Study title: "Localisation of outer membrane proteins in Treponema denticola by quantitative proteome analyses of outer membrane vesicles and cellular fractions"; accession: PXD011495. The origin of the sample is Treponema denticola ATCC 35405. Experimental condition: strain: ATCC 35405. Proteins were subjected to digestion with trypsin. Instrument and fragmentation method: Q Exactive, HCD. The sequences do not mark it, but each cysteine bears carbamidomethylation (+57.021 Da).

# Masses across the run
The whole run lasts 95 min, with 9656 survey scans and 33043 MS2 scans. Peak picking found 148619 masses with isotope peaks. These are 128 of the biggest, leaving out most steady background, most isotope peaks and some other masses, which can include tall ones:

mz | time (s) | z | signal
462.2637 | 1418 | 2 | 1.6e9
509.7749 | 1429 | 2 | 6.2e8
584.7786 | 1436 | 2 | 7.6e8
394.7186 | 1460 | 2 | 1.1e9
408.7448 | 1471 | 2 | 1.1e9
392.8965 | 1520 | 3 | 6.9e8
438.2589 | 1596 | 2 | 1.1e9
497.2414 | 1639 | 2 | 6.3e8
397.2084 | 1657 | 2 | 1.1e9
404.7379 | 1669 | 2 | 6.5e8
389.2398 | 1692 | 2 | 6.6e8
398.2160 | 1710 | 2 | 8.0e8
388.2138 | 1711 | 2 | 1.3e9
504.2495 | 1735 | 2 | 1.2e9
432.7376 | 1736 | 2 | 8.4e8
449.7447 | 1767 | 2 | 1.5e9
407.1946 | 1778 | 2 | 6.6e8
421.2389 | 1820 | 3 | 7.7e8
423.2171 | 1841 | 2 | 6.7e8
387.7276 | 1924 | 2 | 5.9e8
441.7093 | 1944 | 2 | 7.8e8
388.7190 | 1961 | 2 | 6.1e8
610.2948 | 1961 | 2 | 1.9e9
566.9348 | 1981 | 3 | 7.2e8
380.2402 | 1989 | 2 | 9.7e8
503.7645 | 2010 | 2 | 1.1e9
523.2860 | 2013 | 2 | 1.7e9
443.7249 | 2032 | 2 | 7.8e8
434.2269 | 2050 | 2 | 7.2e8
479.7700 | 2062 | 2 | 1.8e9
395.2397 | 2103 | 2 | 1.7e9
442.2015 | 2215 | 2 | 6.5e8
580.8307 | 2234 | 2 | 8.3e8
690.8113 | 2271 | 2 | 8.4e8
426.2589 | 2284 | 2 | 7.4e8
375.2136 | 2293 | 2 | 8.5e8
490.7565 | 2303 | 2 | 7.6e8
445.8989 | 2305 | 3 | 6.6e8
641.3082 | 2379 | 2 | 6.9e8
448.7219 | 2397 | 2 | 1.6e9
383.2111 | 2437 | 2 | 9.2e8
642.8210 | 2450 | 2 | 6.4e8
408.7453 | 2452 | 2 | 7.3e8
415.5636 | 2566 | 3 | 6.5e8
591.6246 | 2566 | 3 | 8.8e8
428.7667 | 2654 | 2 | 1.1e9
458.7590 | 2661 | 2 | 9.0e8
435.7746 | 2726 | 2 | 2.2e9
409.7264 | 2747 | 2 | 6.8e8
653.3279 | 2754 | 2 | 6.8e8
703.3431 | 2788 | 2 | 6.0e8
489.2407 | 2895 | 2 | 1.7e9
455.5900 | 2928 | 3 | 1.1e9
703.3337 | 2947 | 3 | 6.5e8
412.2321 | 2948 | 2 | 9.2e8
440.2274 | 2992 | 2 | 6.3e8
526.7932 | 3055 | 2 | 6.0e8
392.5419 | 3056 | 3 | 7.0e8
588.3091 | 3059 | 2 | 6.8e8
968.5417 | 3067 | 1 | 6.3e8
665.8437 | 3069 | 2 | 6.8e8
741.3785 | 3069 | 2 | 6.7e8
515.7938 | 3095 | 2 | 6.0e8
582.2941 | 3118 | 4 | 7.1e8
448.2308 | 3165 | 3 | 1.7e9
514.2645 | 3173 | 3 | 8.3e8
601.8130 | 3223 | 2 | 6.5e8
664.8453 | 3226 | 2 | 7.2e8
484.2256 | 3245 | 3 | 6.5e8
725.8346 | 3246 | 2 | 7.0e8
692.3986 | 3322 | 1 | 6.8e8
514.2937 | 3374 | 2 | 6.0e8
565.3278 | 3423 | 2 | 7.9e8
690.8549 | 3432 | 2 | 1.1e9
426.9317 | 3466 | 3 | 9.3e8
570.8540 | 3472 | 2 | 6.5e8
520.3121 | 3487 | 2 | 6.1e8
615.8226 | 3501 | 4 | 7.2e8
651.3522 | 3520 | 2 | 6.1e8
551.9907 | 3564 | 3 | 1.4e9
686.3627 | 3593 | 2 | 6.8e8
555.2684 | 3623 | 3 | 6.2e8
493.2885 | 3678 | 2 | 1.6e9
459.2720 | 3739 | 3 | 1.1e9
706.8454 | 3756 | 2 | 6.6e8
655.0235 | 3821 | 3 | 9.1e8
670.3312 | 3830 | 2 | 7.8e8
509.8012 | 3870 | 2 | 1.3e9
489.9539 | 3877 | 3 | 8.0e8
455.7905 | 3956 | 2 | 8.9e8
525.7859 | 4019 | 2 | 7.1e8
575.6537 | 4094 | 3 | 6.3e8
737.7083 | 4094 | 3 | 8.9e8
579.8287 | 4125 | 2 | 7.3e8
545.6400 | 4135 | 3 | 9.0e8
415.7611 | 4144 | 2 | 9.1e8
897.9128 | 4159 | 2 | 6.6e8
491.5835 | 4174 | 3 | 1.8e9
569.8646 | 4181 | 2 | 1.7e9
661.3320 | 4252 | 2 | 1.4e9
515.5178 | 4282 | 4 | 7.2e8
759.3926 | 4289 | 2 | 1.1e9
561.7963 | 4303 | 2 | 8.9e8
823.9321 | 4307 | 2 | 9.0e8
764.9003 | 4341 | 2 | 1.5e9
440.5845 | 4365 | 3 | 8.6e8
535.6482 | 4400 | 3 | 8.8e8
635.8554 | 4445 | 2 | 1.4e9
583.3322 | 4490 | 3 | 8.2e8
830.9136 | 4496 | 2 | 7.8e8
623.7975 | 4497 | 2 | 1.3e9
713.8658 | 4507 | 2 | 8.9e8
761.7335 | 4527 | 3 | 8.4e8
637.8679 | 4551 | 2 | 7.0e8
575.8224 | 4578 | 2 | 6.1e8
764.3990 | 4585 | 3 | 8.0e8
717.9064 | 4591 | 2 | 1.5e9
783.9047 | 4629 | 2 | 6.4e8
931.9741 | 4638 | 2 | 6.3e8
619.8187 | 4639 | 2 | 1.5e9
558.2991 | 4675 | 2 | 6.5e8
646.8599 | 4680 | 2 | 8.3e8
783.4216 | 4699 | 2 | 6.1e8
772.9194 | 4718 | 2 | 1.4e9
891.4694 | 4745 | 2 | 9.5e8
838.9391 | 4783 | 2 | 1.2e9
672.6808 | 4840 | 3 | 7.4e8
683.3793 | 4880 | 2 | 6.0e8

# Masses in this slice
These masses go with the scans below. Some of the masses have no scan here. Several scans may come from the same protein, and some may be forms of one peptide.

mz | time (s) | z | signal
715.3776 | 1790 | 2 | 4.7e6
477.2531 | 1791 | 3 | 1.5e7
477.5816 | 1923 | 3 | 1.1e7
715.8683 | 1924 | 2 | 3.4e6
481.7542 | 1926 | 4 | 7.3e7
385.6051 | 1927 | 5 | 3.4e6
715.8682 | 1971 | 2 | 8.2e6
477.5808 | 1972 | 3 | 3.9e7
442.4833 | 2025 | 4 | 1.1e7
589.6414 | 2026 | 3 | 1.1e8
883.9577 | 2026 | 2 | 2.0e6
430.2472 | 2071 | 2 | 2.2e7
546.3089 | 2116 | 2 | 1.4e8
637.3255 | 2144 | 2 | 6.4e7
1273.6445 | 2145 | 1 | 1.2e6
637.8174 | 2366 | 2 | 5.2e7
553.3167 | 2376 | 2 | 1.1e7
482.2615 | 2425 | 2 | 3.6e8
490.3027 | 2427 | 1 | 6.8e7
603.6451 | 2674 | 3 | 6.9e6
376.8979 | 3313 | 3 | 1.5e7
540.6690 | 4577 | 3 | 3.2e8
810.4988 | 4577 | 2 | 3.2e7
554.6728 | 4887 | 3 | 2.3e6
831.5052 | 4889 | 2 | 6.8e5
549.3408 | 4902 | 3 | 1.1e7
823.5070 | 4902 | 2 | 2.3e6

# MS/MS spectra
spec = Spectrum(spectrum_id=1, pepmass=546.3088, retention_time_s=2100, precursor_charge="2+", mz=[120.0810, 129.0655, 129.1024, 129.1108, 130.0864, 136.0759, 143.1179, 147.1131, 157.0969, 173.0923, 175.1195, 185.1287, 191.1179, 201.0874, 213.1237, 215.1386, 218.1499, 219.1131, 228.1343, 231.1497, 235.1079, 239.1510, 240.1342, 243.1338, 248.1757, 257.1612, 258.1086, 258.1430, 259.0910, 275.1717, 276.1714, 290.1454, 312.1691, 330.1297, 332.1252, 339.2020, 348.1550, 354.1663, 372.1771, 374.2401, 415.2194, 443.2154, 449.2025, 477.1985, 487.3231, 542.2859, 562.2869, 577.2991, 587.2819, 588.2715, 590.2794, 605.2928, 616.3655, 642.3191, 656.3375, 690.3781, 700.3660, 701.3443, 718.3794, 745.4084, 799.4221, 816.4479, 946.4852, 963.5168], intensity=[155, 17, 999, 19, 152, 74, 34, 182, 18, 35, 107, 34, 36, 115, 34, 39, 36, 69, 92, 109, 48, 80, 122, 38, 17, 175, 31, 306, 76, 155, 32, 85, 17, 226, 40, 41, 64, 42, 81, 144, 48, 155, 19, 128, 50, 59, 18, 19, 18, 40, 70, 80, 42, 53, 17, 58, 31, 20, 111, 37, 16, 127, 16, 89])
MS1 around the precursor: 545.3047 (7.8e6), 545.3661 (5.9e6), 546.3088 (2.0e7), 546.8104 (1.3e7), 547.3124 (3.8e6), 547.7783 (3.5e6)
Likeliest peptide: KFAEEIVQK - firm
From: Glycine reductase complex selenoprotein GrdB2 (grdB-2, Q73KU8)
Peak labels: y1 +K 147.1131, y2 +Q 275.1717, y3 +V 374.2401, y4 +I 487.3231, y5 +E 616.3655, y6 +E 745.4084, y7 +A 816.4479, y8 +F 963.5168, b2 +KF 276.1714, b5 +AEE 605.2928, b6 +I 718.3794, y1-H2O 129.1024, y1-NH3 130.0864, y2-H2O 257.1612, y2-NH3 258.1430, y8-NH3 946.4852, b5-H2O 587.2819, b5-NH3 588.2715, b6-H2O 700.3660, b6-NH3 701.3443, a2 248.1757, a5 577.2991, a6 690.3781, internal-AEE 330.1297, internal-FAE 348.1550, internal-EEI-H2O 354.1663, internal-EEI 372.1771, internal-AEEI 443.2154, internal-FAEE 477.1985, imm. F 120.0810

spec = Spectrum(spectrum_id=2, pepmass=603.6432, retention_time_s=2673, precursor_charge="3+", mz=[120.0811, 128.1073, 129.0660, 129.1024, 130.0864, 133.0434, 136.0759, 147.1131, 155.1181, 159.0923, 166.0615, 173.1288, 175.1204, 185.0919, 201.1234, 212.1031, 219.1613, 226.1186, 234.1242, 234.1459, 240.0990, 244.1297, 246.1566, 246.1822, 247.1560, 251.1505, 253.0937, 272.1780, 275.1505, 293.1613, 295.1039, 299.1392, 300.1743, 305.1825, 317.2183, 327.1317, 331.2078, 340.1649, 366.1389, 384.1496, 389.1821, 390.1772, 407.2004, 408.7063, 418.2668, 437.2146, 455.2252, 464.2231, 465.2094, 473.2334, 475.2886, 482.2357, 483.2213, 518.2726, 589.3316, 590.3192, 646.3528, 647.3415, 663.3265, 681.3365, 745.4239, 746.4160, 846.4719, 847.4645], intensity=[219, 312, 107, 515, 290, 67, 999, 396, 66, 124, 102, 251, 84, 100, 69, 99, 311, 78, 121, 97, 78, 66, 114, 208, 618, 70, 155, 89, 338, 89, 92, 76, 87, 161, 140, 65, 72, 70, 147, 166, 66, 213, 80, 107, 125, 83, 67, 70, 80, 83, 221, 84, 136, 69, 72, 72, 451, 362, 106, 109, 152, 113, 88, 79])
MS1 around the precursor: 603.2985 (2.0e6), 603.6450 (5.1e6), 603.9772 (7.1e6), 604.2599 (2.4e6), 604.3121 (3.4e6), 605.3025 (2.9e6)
Likeliest peptide: [+42.0106]-LHDKYYTTVGNGTAVK - fair
From: Glycine reductase complex selenoprotein GrdB2 (grdB-2, Q73KU8), if the peptide is right
Peak labels: y1 +K 147.1131, y2 +V 246.1822, y3 +A 317.2183, y4 +T 418.2668, y5 +G 475.2886, y6 +N 589.3316, y7 +G 646.3528, y8 +V 745.4239, y9 +T 846.4719, b2 +[+42.0106]-LH 293.1613, b7²⁺ 482.2357, y1-H2O 129.1024, y1-NH3 130.0864, y4-NH3²⁺ 201.1234, b2-H2O 275.1505, b3-H2O 390.1772, b4-H2O 518.2726, b5-H2O 681.3365, a1 128.1073, internal-DK 244.1297, internal-HD 253.0937, internal-YY-CO 299.1392, internal-YY 327.1317, imm. Y 136.0759

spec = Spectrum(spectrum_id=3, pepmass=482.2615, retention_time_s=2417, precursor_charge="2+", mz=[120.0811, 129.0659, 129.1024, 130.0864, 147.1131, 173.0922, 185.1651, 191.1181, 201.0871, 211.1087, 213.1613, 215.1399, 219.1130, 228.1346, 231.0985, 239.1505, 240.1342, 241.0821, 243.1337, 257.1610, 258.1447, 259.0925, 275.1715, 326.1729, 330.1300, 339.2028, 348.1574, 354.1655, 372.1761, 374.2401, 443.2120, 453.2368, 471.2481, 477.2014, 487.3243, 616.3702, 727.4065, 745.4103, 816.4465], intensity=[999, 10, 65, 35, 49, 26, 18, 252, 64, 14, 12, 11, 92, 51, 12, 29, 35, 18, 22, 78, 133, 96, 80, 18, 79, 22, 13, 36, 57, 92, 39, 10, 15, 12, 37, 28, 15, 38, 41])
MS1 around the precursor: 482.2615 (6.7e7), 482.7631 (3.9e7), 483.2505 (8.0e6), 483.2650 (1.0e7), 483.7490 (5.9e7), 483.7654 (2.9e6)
Relative to scan 1, the neutral mass is about 128.09 Da lighter. Recurring here: that scan's y1, y2, y3, y4, y5, y6 and y7. Shifted by that mass: that scan's b5 to 477.2014 (b4 here).
Likeliest peptide: FAEEIVQK - firm
From: Glycine reductase complex selenoprotein GrdB2 (grdB-2, Q73KU8)
Peak labels: y1 +K 147.1131, y2 +Q 275.1715, y3 +V 374.2401, y4 +I 487.3243, y5 +E 616.3702, y6 +E 745.4103, y7 +A 816.4465, b2 +FA 219.1130, b3 +E 348.1574, b4 +E 477.2014, y1-H2O 129.1024, y1-NH3 130.0864, y2-H2O 257.1610, y2-NH3 258.1447, y6-H2O 727.4065, a2 191.1181, internal-AE-CO 173.0922, internal-IV-CO 185.1651, internal-AE 201.0871, internal-IV 213.1613, internal-EI-CO 215.1399, internal-VQ 228.1346, internal-EE-CO 231.0985, internal-EE-H2O 241.0821, internal-EI 243.1337, internal-EE 259.0925, internal-AEE 330.1300, internal-EEI-H2O 354.1655, internal-EEI 372.1761, internal-AEEI 443.2120, internal-EEIV 471.2481, imm. F 120.0811

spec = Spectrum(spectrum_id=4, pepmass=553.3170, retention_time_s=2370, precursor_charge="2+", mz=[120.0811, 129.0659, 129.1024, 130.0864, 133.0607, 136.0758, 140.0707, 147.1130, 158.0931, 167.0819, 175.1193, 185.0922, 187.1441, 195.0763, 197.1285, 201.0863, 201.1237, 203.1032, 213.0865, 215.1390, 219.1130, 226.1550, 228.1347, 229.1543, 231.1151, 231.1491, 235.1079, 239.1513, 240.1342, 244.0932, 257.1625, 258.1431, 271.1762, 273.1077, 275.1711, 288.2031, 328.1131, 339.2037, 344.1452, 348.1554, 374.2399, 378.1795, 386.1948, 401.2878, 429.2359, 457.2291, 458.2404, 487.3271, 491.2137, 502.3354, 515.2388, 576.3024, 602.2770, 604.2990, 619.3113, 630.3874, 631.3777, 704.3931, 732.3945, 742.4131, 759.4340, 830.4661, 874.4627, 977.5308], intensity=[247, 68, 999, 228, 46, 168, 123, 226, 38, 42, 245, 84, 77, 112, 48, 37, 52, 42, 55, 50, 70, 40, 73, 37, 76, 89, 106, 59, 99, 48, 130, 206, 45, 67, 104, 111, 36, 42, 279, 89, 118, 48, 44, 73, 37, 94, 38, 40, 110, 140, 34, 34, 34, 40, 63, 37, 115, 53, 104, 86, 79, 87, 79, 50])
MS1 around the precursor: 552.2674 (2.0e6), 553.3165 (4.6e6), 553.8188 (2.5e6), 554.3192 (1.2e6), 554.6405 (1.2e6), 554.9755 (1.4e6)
Compared with scan 1, the neutral mass is about 14.02 Da heavier. Recurring here: scan 1's y1, y2, y3 and y4. Shifted by that mass: scan 1's b5 to 619.3113, b6 to 732.3945, y5 to 630.3874, y6 to 759.4340, y7 to 830.4661.
Likeliest peptide: KFAEE[+14.0157]IVQK - good
From: Glycine reductase complex selenoprotein GrdB2 (grdB-2, Q73KU8)
Peak labels: y1 +K 147.1130, y2 +Q 275.1711, y3 +V 374.2399, y4 +I 487.3271, y5 +E[+14.0157] 630.3874, y6 +E 759.4340, y7 +A 830.4661, y8 +F 977.5308, b5 619.3113, b6 +I 732.3945, y1-H2O 129.1024, y1-NH3 130.0864, y2-H2O 257.1625, y2-NH3 258.1431, b4-H2O 458.2404, b5-NH3 602.2770, internal-AEE[+14.0157] 344.1452, internal-FAE 348.1554, internal-EE[+14.0157]I 386.1948, internal-AEE[+14.0157]I 457.2291, internal-FAEE[+14.0157] 491.2137, imm. F 120.0811

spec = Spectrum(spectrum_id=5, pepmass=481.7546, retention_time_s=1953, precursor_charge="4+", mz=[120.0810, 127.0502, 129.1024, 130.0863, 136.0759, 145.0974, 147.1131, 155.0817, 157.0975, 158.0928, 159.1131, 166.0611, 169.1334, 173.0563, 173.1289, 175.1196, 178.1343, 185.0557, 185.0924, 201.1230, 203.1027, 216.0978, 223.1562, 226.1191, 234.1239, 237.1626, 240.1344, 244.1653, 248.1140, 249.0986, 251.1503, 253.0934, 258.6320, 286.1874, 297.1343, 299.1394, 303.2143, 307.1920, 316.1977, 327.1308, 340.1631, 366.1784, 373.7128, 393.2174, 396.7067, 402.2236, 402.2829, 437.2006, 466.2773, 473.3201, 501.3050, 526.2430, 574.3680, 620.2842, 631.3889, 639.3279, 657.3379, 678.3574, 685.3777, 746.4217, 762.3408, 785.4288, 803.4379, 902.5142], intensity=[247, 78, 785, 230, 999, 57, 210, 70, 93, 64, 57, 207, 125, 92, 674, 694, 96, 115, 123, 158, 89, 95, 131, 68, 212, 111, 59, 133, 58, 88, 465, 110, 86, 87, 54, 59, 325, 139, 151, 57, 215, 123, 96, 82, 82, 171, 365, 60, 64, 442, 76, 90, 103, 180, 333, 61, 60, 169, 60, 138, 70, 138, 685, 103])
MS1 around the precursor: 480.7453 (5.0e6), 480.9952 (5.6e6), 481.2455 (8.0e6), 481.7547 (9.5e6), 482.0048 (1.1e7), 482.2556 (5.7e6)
Likeliest peptide: LHDKYYTTVGN[+0.9840]GTAVKR - firm
From: Glycine reductase complex selenoprotein GrdB2 (grdB-2, Q73KU8)
Peak labels: y1 +R 175.1196, y2 +K 303.2143, y3 +V 402.2829, y4 +A 473.3201, y4²⁺ 237.1626, y5 +T 574.3680, y6 +G 631.3889, y6²⁺ 316.1977, y7 +N[+0.9840] 746.4217, y7²⁺ 373.7128, y8 +G 803.4379, y8²⁺ 402.2236, y9 +V 902.5142, b2 +LH 251.1503, b3 +D 366.1784, b5 +KY 657.3379, y1-NH3 158.0928, y2-NH3 286.1874, y6-H2O²⁺ 307.1920, y8-H2O 785.4288, y8-H2O²⁺ 393.2174, b5-H2O 639.3279, a2 223.1562, internal-VG-CO 129.1024, internal-VG 157.0975, internal-GN[+0.9840] 173.0563, internal-TV-CO 173.1289, internal-TT-H2O 185.0924, internal-TV 201.1230, internal-TT 203.1027, internal-HD 253.0934, imm. Y 136.0759

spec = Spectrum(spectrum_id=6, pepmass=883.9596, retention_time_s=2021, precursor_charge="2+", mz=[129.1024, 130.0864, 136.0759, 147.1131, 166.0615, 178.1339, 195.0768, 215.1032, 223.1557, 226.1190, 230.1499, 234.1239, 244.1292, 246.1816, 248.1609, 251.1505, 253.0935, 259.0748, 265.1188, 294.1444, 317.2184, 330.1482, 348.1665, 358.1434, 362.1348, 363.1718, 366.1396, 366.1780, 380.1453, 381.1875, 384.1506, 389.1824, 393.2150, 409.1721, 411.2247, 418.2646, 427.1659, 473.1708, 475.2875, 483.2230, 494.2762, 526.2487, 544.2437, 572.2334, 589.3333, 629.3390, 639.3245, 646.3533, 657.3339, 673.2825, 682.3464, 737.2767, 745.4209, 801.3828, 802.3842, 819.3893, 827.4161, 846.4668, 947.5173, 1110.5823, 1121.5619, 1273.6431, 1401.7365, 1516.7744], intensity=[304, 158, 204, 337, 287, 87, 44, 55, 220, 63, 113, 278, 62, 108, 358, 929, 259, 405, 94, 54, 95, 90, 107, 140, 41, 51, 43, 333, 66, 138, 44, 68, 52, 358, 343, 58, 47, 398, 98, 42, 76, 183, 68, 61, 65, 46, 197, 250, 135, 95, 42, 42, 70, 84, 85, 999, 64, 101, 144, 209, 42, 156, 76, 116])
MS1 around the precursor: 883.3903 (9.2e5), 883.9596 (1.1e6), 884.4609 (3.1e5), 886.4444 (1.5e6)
Against scan 5, the neutral mass is about 157.08 Da lighter. The peaks in common include scan 5's b2, b3 and b5. Shifted by that mass: scan 5's y7 to 589.3333 (y6 here), y8 to 646.3533 (y7 here), y9 to 745.4209 (y8 here).
Likeliest peptide: LHDKYYTTVGNGTAVK - firm
From: Glycine reductase complex selenoprotein GrdB2 (grdB-2, Q73KU8)
Peak labels: y1 +K 147.1131, y2 +V 246.1816, y3 +A 317.2184, y4 +T 418.2646, y5 +G 475.2875, y6 +N 589.3333, y7 +G 646.3533, y8 +V 745.4209, y9 +T 846.4668, y10 +T 947.5173, y11 +Y 1110.5823, y12 +Y 1273.6431, y13 +K 1401.7365, y14 +D 1516.7744, y15²⁺ +H 827.4161, b2 +LH 251.1505, b3 +D 366.1780, b4 +K 494.2762, b5 +Y 657.3339, b9 1121.5619, y1-H2O 129.1024, y1-NH3 130.0864, b3-H2O 348.1665, b5-H2O 639.3245, b6-H2O 802.3842, a2 223.1557, a5 629.3390, internal-DK 244.1292, internal-HD 253.0935, internal-YT 265.1188, internal-HDK 381.1875, imm. Y 136.0759

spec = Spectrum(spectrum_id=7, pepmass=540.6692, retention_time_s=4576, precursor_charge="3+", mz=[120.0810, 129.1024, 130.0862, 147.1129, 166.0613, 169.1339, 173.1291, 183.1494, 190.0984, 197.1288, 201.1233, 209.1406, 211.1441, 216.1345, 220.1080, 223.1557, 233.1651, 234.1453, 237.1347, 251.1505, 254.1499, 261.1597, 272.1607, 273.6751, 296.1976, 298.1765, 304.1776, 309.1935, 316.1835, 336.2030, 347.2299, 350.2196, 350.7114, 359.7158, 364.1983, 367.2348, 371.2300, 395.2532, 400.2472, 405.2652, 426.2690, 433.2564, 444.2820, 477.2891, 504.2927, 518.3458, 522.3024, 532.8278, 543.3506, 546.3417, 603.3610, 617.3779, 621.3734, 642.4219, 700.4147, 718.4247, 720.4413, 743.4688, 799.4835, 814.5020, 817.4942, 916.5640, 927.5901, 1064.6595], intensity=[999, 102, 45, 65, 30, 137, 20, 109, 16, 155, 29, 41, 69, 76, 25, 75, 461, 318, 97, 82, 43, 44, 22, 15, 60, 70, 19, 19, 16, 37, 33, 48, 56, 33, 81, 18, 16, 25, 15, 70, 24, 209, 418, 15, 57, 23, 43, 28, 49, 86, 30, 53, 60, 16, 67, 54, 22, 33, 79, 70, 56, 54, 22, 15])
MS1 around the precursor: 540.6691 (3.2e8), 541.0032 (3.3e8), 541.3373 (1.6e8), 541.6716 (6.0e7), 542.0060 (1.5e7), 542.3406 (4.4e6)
Likeliest peptide: FLPVVHIATVVPISK - firm
From: Glycine reductase complex selenoprotein GrdB2 (grdB-2, Q73KU8)
Peak labels: y1 +K 147.1129, y2 +S 234.1453, y3 +I 347.2299, y4 +P 444.2820, y5 +V 543.3506, y6 +V 642.4219, y7 +T 743.4688, y8 +A 814.5020, y9 +I 927.5901, y10²⁺ +H 532.8278, b2 +FL 261.1597, y1-H2O 129.1024, y1-NH3 130.0862, y2-H2O 216.1345, y4-H2O 426.2690, a2 233.1651, internal-PV-CO 169.1339, internal-TV-CO 173.1291, internal-LP-CO 183.1494, internal-PV 197.1288, internal-TV 201.1233, internal-VH-CO 209.1406, internal-LP 211.1441, internal-HI-CO 223.1557, internal-VH 237.1347, internal-HI 251.1505, internal-ATV-H2O 254.1499, internal-ATV 272.1607, internal-PVV 296.1976, internal-PIS 298.1765, internal-VVH 336.2030, internal-VHI 350.2196, internal-ATVV 371.2300, internal-PVVH 433.2564, internal-PVVHI 546.3417, internal-PVVHIA 617.3779, imm. F 120.0810

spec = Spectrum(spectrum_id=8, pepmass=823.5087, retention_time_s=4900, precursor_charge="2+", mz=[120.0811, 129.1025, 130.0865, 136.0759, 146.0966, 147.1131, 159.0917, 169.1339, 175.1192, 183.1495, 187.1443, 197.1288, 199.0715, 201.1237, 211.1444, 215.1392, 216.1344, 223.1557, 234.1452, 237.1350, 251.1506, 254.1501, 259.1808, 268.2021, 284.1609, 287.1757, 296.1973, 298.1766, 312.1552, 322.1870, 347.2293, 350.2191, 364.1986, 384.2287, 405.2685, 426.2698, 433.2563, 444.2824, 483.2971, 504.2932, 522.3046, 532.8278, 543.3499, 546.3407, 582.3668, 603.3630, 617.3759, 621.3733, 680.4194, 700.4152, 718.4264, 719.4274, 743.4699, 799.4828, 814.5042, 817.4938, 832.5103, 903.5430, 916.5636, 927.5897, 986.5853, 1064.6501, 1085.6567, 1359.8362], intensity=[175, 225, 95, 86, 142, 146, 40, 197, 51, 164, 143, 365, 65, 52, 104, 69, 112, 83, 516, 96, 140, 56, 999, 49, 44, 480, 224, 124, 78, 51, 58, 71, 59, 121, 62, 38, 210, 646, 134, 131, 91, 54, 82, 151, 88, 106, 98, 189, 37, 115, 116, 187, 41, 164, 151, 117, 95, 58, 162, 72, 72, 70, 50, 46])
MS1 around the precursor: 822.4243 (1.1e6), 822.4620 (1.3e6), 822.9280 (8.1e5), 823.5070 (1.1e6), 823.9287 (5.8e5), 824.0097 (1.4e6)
Relative to scan 7, the neutral mass is about 26.02 Da heavier. The peaks in common include scan 7's y2, y3, y4, y5, y7, y8, y9 and y10²⁺. Moved by the same mass: scan 7's b2 to 287.1757.
Likeliest peptide: [+26.0157]-FLPVVHIATVVPISK - good
From: Glycine reductase complex selenoprotein GrdB2 (grdB-2, Q73KU8)
Peak labels: y1 +K 147.1131, y2 +S 234.1452, y3 +I 347.2293, y4 +P 444.2824, y5 +V 543.3499, y7 +TV 743.4699, y8 +A 814.5042, y9 +I 927.5897, y10 +H 1064.6501, y10²⁺ 532.8278, y13 +PVV 1359.8362, y13²⁺ 680.4194, b2 +[+26.0157]-FL 287.1757, b3 +P 384.2287, b4 +V 483.2971, b5 +V 582.3668, b6 +H 719.4274, b7 +I 832.5103, b8 +A 903.5430, y1-H2O 129.1025, y1-NH3 130.0865, y2-H2O 216.1344, y4-H2O 426.2698, b9-H2O 986.5853, b10-H2O 1085.6567, a1 146.0966, a2 259.1808, internal-PV-CO 169.1339, internal-LP-CO 183.1495, internal-PV 197.1288, internal-TV 201.1237, internal-LP 211.1444, internal-HI-CO 223.1557, internal-VH 237.1350, internal-HI 251.1506, internal-PVV 296.1973, internal-PIS 298.1766, internal-HIA 322.1870, internal-VHI 350.2191, internal-PVVH 433.2563, internal-PVVHI 546.3407, internal-PVVHIA 617.3759, imm. F 120.0811

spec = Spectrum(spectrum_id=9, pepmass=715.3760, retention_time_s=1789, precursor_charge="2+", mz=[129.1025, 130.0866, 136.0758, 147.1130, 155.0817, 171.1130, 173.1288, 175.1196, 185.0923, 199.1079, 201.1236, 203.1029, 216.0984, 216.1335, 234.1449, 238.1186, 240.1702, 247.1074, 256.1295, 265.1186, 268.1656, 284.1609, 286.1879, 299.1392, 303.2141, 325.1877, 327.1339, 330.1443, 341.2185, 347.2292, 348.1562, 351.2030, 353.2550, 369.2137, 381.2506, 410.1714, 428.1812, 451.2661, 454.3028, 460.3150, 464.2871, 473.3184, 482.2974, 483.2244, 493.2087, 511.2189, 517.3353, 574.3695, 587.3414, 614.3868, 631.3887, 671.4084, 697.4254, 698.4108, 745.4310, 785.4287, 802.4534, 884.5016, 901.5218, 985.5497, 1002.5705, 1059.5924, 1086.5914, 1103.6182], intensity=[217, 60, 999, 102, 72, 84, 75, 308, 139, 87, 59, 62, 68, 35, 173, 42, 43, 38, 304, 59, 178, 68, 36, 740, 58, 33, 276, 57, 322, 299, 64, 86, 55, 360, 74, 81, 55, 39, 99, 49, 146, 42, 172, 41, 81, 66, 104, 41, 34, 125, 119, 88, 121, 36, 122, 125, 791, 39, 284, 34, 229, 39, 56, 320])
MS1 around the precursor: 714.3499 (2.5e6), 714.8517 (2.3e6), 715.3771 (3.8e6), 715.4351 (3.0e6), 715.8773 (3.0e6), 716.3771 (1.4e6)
Relative to scan 5, this peptide measures about 494.25 Da lighter. Shared peaks include that scan's y1, y2, y4, y5 and y6.
Likeliest peptide: YYTTVGNGTAVKR - firm
From: Glycine reductase complex selenoprotein GrdB2 (grdB-2, Q73KU8)
Peak labels: y1 +R 175.1196, y2 +K 303.2141, y4 +AV 473.3184, y5 +T 574.3695, y6 +G 631.3887, y7 +N 745.4310, y8 +G 802.4534, y9 +V 901.5218, y9²⁺ 451.2661, y10 +T 1002.5705, y11 +T 1103.6182, b2 +YY 327.1339, b3 +T 428.1812, y2-NH3 286.1879, y8-NH3 785.4287, y9-NH3 884.5016, y10-NH3 985.5497, y11-NH3 1086.5914, b3-H2O 410.1714, b4-H2O 511.2189, a2 299.1392, internal-AV 171.1130, internal-TV-CO 173.1288, internal-TT-H2O 185.0923, internal-TV 201.1236, internal-TT 203.1029, internal-YT-H2O 247.1074, internal-YT 265.1186, imm. Y 136.0758

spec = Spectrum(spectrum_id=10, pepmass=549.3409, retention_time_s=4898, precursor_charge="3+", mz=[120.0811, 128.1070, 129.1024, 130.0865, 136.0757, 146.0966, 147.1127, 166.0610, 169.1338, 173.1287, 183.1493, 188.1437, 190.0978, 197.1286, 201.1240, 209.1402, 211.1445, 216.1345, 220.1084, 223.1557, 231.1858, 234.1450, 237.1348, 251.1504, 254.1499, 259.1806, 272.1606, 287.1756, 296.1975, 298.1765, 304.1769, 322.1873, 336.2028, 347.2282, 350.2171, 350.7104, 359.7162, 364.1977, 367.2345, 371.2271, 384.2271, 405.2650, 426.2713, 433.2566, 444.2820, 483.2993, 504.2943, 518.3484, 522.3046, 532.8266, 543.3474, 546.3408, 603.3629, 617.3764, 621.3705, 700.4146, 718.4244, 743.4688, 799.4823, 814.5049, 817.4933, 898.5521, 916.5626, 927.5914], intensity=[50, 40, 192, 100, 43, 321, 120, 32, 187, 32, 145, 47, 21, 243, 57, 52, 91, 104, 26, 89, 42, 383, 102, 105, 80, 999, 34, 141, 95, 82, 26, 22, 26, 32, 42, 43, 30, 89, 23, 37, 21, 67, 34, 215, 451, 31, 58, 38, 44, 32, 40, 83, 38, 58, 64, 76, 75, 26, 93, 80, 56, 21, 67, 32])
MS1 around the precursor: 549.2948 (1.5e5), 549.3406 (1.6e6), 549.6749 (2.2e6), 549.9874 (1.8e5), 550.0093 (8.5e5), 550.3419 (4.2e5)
The same neutral mass as scan 8, at another charge and at about the same time. Recurring here: scan 8's y2, y3, y4, y5, y7, y8, y9 and y10²⁺.
Likeliest peptide: [+26.0157]-FLPVVHIATVVPISK - good
From: Glycine reductase complex selenoprotein GrdB2 (grdB-2, Q73KU8)
Peak labels: y1 +K 147.1127, y2 +S 234.1450, y3 +I 347.2282, y4 +P 444.2820, y5 +V 543.3474, y7 +TV 743.4688, y8 +A 814.5049, y9 +I 927.5914, y10²⁺ +H 532.8266, b2 +[+26.0157]-FL 287.1756, b3 +P 384.2271, b4 +V 483.2993, y1-H2O 129.1024, y1-NH3 130.0865, y2-H2O 216.1345, y4-H2O 426.2713, a1 146.0966, a2 259.1806, internal-PV-CO 169.1338, internal-TV-CO 173.1287, internal-LP-CO 183.1493, internal-PV 197.1286, internal-TV 201.1240, internal-VH-CO 209.1402, internal-LP 211.1445, internal-HI-CO 223.1557, internal-VH 237.1348, internal-HI 251.1504, internal-ATV-H2O 254.1499, internal-ATV 272.1606, internal-PVV 296.1975, internal-PIS 298.1765, internal-HIA 322.1873, internal-VVH 336.2028, internal-VHI 350.2171, internal-ATVV 371.2271, internal-PVVH 433.2566, internal-PVVHI 546.3408, internal-PVVHIA 617.3764, imm. F 120.0811

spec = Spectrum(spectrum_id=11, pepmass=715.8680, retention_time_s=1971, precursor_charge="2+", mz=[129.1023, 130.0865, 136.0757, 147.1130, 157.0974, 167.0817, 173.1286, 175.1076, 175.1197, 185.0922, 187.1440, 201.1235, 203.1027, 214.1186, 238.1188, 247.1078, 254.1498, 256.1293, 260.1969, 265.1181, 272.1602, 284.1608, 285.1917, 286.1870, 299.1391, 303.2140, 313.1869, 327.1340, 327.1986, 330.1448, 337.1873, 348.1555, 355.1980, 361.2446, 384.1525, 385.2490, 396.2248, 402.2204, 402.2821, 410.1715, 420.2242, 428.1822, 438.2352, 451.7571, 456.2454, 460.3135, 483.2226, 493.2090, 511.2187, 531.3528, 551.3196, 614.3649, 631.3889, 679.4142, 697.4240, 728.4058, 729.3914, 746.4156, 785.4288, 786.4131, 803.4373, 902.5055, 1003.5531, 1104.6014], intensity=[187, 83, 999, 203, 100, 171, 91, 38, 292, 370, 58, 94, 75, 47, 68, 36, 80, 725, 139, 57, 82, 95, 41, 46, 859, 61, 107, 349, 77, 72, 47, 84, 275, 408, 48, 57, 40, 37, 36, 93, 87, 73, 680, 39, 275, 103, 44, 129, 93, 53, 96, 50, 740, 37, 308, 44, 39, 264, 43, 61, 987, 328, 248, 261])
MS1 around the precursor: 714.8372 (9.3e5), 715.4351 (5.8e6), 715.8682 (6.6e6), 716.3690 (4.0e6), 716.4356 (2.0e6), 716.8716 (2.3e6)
Against scan 9, the neutral mass is about 0.98 Da heavier. Recurring here: that scan's b2, b3, y1, y2 and y6. Moved by the same mass, divided by the ion's charge: that scan's y7 to 746.4156, y8 to 803.4373, y9 to 902.5055, y9²⁺ to 451.7571, y10 to 1003.5531.
Likeliest peptide: YYTTVGN[+0.9840]GTAVKR - firm
From: Glycine reductase complex selenoprotein GrdB2 (grdB-2, Q73KU8)
Peak labels: y1 +R 175.1197, y2 +K 303.2140, y3 +V 402.2821, y6 +GTA 631.3889, y7 +N[+0.9840] 746.4156, y8 +G 803.4373, y8²⁺ 402.2204, y9 +V 902.5055, y9²⁺ 451.7571, y10 +T 1003.5531, y11 +T 1104.6014, b2 +YY 327.1340, b3 +T 428.1822, y2-NH3 286.1870, y6-NH3 614.3649, y7-H2O 728.4058, y7-NH3 729.3914, y8-H2O 785.4288, y8-NH3 786.4131, b3-H2O 410.1715, b4-H2O 511.2187, a2 299.1391, internal-VG-CO 129.1023, internal-VG 157.0974, internal-TV-CO 173.1286, internal-TT-CO 175.1076, internal-TT-H2O 185.0922, internal-TV 201.1235, internal-TT 203.1027, internal-YT-H2O 247.1078, internal-TAV-H2O 254.1498, internal-YT 265.1181, internal-TAV 272.1602, imm. Y 136.0757

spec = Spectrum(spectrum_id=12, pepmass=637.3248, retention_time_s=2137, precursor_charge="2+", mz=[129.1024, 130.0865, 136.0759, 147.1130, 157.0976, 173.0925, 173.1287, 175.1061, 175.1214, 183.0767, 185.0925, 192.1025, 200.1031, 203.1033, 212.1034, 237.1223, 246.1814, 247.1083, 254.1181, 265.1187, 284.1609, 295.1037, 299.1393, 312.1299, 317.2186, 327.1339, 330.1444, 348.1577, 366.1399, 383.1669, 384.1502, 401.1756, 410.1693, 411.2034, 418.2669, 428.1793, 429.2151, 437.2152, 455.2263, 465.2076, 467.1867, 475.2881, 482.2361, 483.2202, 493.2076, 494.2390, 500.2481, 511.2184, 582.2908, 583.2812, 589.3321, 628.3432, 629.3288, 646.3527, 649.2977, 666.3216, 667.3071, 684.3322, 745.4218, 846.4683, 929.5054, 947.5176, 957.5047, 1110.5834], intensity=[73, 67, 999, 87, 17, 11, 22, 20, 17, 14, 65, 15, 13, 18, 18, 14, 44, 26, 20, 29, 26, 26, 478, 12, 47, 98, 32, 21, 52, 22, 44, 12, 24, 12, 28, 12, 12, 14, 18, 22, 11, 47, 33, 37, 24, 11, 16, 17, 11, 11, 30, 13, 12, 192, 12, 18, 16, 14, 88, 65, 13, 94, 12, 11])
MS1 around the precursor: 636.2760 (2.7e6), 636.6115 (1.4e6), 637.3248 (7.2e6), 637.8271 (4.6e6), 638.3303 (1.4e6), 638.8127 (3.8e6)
Compared with scan 9, this peptide measures about 156.10 Da lighter. Shared peaks include that scan's b2 and b3. Moved by the same mass: scan 9's y2 to 147.1130 (y1 here), y4 to 317.2186 (y3 here), y5 to 418.2669 (y4 here), y6 to 475.2881 (y5 here), y7 to 589.3321 (y6 here).
Likeliest peptide: YYTTVGNGTAVK - firm
From: Glycine reductase complex selenoprotein GrdB2 (grdB-2, Q73KU8)
Peak labels: y1 +K 147.1130, y2 +V 246.1814, y3 +A 317.2186, y4 +T 418.2669, y5 +G 475.2881, y6 +N 589.3321, y7 +G 646.3527, y8 +V 745.4218, y9 +T 846.4683, y10 +T 947.5176, y11 +Y 1110.5834, b2 +YY 327.1339, b3 +T 428.1793, y1-H2O 129.1024, y1-NH3 130.0865, y7-H2O 628.3432, y7-NH3 629.3288, y10-H2O 929.5054, b3-H2O 410.1693, b4-H2O 511.2184, b6-H2O 667.3071, a2 299.1393, internal-VG 157.0976, internal-TA 173.0925, internal-TT-CO 175.1061, internal-TT-H2O 185.0925, internal-TT 203.1033, internal-YT-CO 237.1223, internal-YT-H2O 247.1083, internal-YT 265.1187, imm. Y 136.0759

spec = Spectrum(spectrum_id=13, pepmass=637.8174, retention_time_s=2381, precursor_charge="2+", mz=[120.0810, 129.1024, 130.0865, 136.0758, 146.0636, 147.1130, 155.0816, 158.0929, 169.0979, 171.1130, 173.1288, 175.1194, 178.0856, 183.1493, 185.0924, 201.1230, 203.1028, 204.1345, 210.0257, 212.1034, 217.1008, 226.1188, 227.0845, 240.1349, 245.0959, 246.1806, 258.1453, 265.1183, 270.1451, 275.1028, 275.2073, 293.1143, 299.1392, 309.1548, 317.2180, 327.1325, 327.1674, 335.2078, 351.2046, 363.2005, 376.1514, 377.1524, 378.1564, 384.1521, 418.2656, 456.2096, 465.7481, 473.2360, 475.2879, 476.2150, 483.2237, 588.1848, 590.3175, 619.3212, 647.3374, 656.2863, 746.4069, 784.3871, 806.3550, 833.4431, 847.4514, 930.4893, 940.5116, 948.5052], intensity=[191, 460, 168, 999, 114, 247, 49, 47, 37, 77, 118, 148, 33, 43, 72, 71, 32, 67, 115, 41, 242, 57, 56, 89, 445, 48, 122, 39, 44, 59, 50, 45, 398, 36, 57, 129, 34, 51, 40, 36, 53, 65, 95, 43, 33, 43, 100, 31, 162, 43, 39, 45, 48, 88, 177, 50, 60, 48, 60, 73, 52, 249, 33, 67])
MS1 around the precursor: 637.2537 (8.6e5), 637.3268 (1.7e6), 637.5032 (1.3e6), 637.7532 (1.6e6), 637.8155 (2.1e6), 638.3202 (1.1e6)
Relative to scan 12, the neutral mass is about 0.99 Da heavier. Shared peaks include that scan's b2, y1, y2, y3, y4 and y5. Moved by the same mass: scan 12's y6 to 590.3175, y7 to 647.3374, y8 to 746.4069, y9 to 847.4514, y10 to 948.5052.
Likeliest peptide: YYTTVGN[+0.9840]GTAVK - firm
From: Glycine reductase complex selenoprotein GrdB2 (grdB-2, Q73KU8)
Peak labels: y1 +K 147.1130, y2 +V 246.1806, y3 +A 317.2180, y4 +T 418.2656, y5 +G 475.2879, y6 +N[+0.9840] 590.3175, y7 +G 647.3374, y8 +V 746.4069, y9 +T 847.4514, y10 +T 948.5052, b2 +YY 327.1325, y1-H2O 129.1024, y1-NH3 130.0865, y10-H2O 930.4893, y10-H2O²⁺ 465.7481, a2 299.1392, internal-AV 171.1130, internal-TV-CO 173.1288, internal-TT-H2O 185.0924, internal-TV 201.1230, internal-TT 203.1028, internal-TVG-H2O 240.1349, internal-TVG 258.1453, internal-YT 265.1183, imm. Y 136.0758

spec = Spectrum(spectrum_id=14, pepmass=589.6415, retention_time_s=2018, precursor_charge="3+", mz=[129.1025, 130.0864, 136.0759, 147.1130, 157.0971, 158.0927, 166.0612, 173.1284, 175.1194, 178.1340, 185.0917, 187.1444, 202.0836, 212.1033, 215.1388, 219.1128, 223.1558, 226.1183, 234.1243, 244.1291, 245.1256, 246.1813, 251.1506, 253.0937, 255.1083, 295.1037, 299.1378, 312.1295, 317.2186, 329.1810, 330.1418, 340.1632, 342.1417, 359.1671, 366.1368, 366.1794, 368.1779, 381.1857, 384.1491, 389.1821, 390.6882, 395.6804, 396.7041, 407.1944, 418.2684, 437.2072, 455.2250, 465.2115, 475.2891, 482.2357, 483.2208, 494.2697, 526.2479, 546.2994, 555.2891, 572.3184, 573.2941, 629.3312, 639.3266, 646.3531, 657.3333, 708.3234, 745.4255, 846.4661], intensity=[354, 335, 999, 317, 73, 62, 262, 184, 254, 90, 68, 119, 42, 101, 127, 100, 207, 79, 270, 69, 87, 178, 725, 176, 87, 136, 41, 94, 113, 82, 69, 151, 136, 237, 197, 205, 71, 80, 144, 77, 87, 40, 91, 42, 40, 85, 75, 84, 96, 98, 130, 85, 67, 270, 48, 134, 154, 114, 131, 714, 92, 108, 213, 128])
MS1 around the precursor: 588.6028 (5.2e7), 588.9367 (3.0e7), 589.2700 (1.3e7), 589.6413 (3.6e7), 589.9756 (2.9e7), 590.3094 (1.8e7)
Same neutral mass as scan 6, in a different charge state and at about the same time. Recurring here: scan 6's y1, y2, y3, y4, y5, y7, y8 and y9.
Likeliest peptide: LHDKYYTTVGNGTAVK - firm
From: Glycine reductase complex selenoprotein GrdB2 (grdB-2, Q73KU8)
Peak labels: y1 +K 147.1130, y2 +V 246.1813, y3 +A 317.2186, y4 +T 418.2684, y5 +G 475.2891, y7 +GN 646.3531, y8 +V 745.4255, y9 +T 846.4661, b2 +LH 251.1506, b3 +D 366.1794, b4 +K 494.2697, b5 +Y 657.3333, y1-H2O 129.1025, y1-NH3 130.0864, y7-NH3 629.3312, b5-H2O 639.3266, a2 223.1558, internal-VG 157.0971, internal-DK 244.1291, internal-HD 253.0937, internal-GTAV 329.1810, internal-GNGT 330.1418, internal-HDK 381.1857, internal-DKY 407.1944, imm. Y 136.0759

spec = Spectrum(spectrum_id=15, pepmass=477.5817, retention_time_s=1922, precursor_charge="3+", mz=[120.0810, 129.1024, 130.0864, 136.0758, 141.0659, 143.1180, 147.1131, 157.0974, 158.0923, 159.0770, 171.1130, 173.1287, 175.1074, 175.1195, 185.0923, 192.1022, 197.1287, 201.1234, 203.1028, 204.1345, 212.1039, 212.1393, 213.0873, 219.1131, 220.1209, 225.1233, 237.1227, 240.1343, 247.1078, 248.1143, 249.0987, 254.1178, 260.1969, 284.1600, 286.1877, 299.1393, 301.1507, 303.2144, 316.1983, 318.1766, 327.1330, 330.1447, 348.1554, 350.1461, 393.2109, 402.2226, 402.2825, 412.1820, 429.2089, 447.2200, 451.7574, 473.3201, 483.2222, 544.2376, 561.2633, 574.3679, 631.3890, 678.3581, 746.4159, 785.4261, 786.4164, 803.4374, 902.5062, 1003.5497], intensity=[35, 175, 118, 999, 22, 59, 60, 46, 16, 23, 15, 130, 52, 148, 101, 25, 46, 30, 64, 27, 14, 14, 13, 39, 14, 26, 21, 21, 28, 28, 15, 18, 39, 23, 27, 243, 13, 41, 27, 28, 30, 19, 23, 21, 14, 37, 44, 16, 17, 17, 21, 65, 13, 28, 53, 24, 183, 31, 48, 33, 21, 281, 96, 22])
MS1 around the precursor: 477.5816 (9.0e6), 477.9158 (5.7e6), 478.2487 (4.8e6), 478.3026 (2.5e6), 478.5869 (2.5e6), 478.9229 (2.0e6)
Same neutral mass as scan 11, in a different charge state. Recurring here: scan 11's y3, y6, y7, y8, y8²⁺, y9, y9²⁺ and y10.
Likeliest peptide: YYTTVGN[+0.9840]GTAVKR - firm
From: Glycine reductase complex selenoprotein GrdB2 (grdB-2, Q73KU8)
Peak labels: y1 +R 175.1195, y2 +K 303.2144, y3 +V 402.2825, y4 +A 473.3201, y5 +T 574.3679, y6 +G 631.3890, y6²⁺ 316.1983, y7 +N[+0.9840] 746.4159, y8 +G 803.4374, y8²⁺ 402.2226, y9 +V 902.5062, y9²⁺ 451.7574, y10 +T 1003.5497, b2 +YY 327.1330, y1-NH3 158.0923, y2-NH3 286.1877, y8-H2O 785.4261, y8-NH3 786.4164, a2 299.1393, internal-VG-CO 129.1024, internal-GT-H2O 141.0659, internal-AV-CO 143.1180, internal-VG 157.0974, internal-GT 159.0770, internal-AV 171.1130, internal-TV-CO 173.1287, internal-TT-CO 175.1074, internal-TT-H2O 185.0923, internal-TV 201.1234, internal-TT 203.1028, imm. Y 136.0758

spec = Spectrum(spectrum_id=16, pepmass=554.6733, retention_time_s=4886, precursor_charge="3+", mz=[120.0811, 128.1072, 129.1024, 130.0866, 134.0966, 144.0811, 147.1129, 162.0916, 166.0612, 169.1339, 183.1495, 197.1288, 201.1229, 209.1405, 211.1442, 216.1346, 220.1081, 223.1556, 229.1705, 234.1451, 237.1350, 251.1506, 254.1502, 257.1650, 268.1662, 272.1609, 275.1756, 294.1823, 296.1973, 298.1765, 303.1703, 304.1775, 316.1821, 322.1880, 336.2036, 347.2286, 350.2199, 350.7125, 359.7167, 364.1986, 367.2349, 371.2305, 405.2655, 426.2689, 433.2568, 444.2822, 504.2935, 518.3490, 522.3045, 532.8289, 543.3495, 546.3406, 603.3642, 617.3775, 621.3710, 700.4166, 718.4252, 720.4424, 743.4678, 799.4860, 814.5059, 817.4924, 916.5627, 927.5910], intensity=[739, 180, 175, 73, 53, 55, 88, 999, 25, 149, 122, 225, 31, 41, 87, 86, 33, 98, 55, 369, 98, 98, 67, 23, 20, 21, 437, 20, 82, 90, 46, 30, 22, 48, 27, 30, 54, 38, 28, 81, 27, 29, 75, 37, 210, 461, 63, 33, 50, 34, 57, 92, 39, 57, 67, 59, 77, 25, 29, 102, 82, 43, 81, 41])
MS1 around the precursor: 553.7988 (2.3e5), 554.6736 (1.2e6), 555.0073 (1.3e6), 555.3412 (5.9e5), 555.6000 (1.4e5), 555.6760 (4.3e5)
Compared with scan 7, the neutral mass is about 42.01 Da heavier. Shared peaks include that scan's y2, y3, y4, y5, y7, y8, y9 and y10²⁺. Shifted by that mass: scan 7's b2 to 303.1703.
Likeliest peptide: [+42.0106]-FLPVVHIATVVPISK - good
From: Glycine reductase complex selenoprotein GrdB2 (grdB-2, Q73KU8)
Peak labels: y1 +K 147.1129, y2 +S 234.1451, y3 +I 347.2286, y4 +P 444.2822, y5 +V 543.3495, y7 +TV 743.4678, y8 +A 814.5059, y9 +I 927.5910, y10²⁺ +H 532.8289, b2 +[+42.0106]-FL 303.1703, y1-H2O 129.1024, y1-NH3 130.0866, y2-H2O 216.1346, y4-H2O 426.2689, a1 162.0916, a2 275.1756, internal-PV-CO 169.1339, internal-LP-CO 183.1495, internal-PV 197.1288, internal-TV 201.1229, internal-VH-CO 209.1405, internal-LP 211.1442, internal-HI-CO 223.1556, internal-VH 237.1350, internal-HI 251.1506, internal-ATV-H2O 254.1502, internal-ATV 272.1609, internal-PVV 296.1973, internal-PIS 298.1765, internal-HIA 322.1880, internal-VVH 336.2036, internal-VHI 350.2199, internal-ATVV 371.2305, internal-PVVH 433.2568, internal-PVVHI 546.3406, internal-PVVHIA 617.3775, imm. F 120.0811

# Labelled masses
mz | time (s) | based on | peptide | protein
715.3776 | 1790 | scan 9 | YYTTVGNGTAVKR | grdB-2
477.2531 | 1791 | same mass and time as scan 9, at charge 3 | YYTTVGNGTAVKR | grdB-2
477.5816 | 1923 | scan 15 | YYTTVGN[+0.9840]GTAVKR | grdB-2
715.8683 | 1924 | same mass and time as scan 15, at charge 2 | YYTTVGN[+0.9840]GTAVKR | grdB-2
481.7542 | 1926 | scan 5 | LHDKYYTTVGN[+0.9840]GTAVKR | grdB-2
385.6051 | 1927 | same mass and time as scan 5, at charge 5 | LHDKYYTTVGN[+0.9840]GTAVKR | grdB-2
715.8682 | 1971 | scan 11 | YYTTVGN[+0.9840]GTAVKR | grdB-2
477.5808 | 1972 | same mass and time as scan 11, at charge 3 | YYTTVGN[+0.9840]GTAVKR | grdB-2
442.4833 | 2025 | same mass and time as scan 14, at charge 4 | LHDKYYTTVGNGTAVK | grdB-2
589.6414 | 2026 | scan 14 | LHDKYYTTVGNGTAVK | grdB-2
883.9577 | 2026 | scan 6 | LHDKYYTTVGNGTAVK | grdB-2
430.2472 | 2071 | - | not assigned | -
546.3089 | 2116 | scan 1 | KFAEEIVQK | grdB-2
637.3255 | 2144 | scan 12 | YYTTVGNGTAVK | grdB-2
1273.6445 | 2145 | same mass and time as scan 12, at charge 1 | YYTTVGNGTAVK | grdB-2
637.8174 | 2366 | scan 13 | YYTTVGN[+0.9840]GTAVK | grdB-2
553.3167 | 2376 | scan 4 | KFAEE[+14.0157]IVQK | grdB-2
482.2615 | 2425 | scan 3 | FAEEIVQK | grdB-2
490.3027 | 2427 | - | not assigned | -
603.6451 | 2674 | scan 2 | [+42.0106]-LHDKYYTTVGNGTAVK (uncertain) | grdB-2, if the peptide is right
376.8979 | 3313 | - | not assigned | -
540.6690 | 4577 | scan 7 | FLPVVHIATVVPISK | grdB-2
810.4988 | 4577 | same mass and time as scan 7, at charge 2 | FLPVVHIATVVPISK | grdB-2
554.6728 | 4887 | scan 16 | [+42.0106]-FLPVVHIATVVPISK | grdB-2
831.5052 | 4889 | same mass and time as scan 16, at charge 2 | [+42.0106]-FLPVVHIATVVPISK | grdB-2
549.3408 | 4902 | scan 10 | [+26.0157]-FLPVVHIATVVPISK | grdB-2
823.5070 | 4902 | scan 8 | [+26.0157]-FLPVVHIATVVPISK | grdB-2

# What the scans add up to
- Scans 1, 3, 4, 5, 6, 7, 8, 9, 10, 11, 12, 13, 14, 15 and 16: 7 peptides of Glycine reductase complex selenoprotein GrdB2 (grdB-2, Q73KU8). These scans cover residues 306-322, 325-333 and 365-379 of its 431 residues. Scan 2 may belong here too.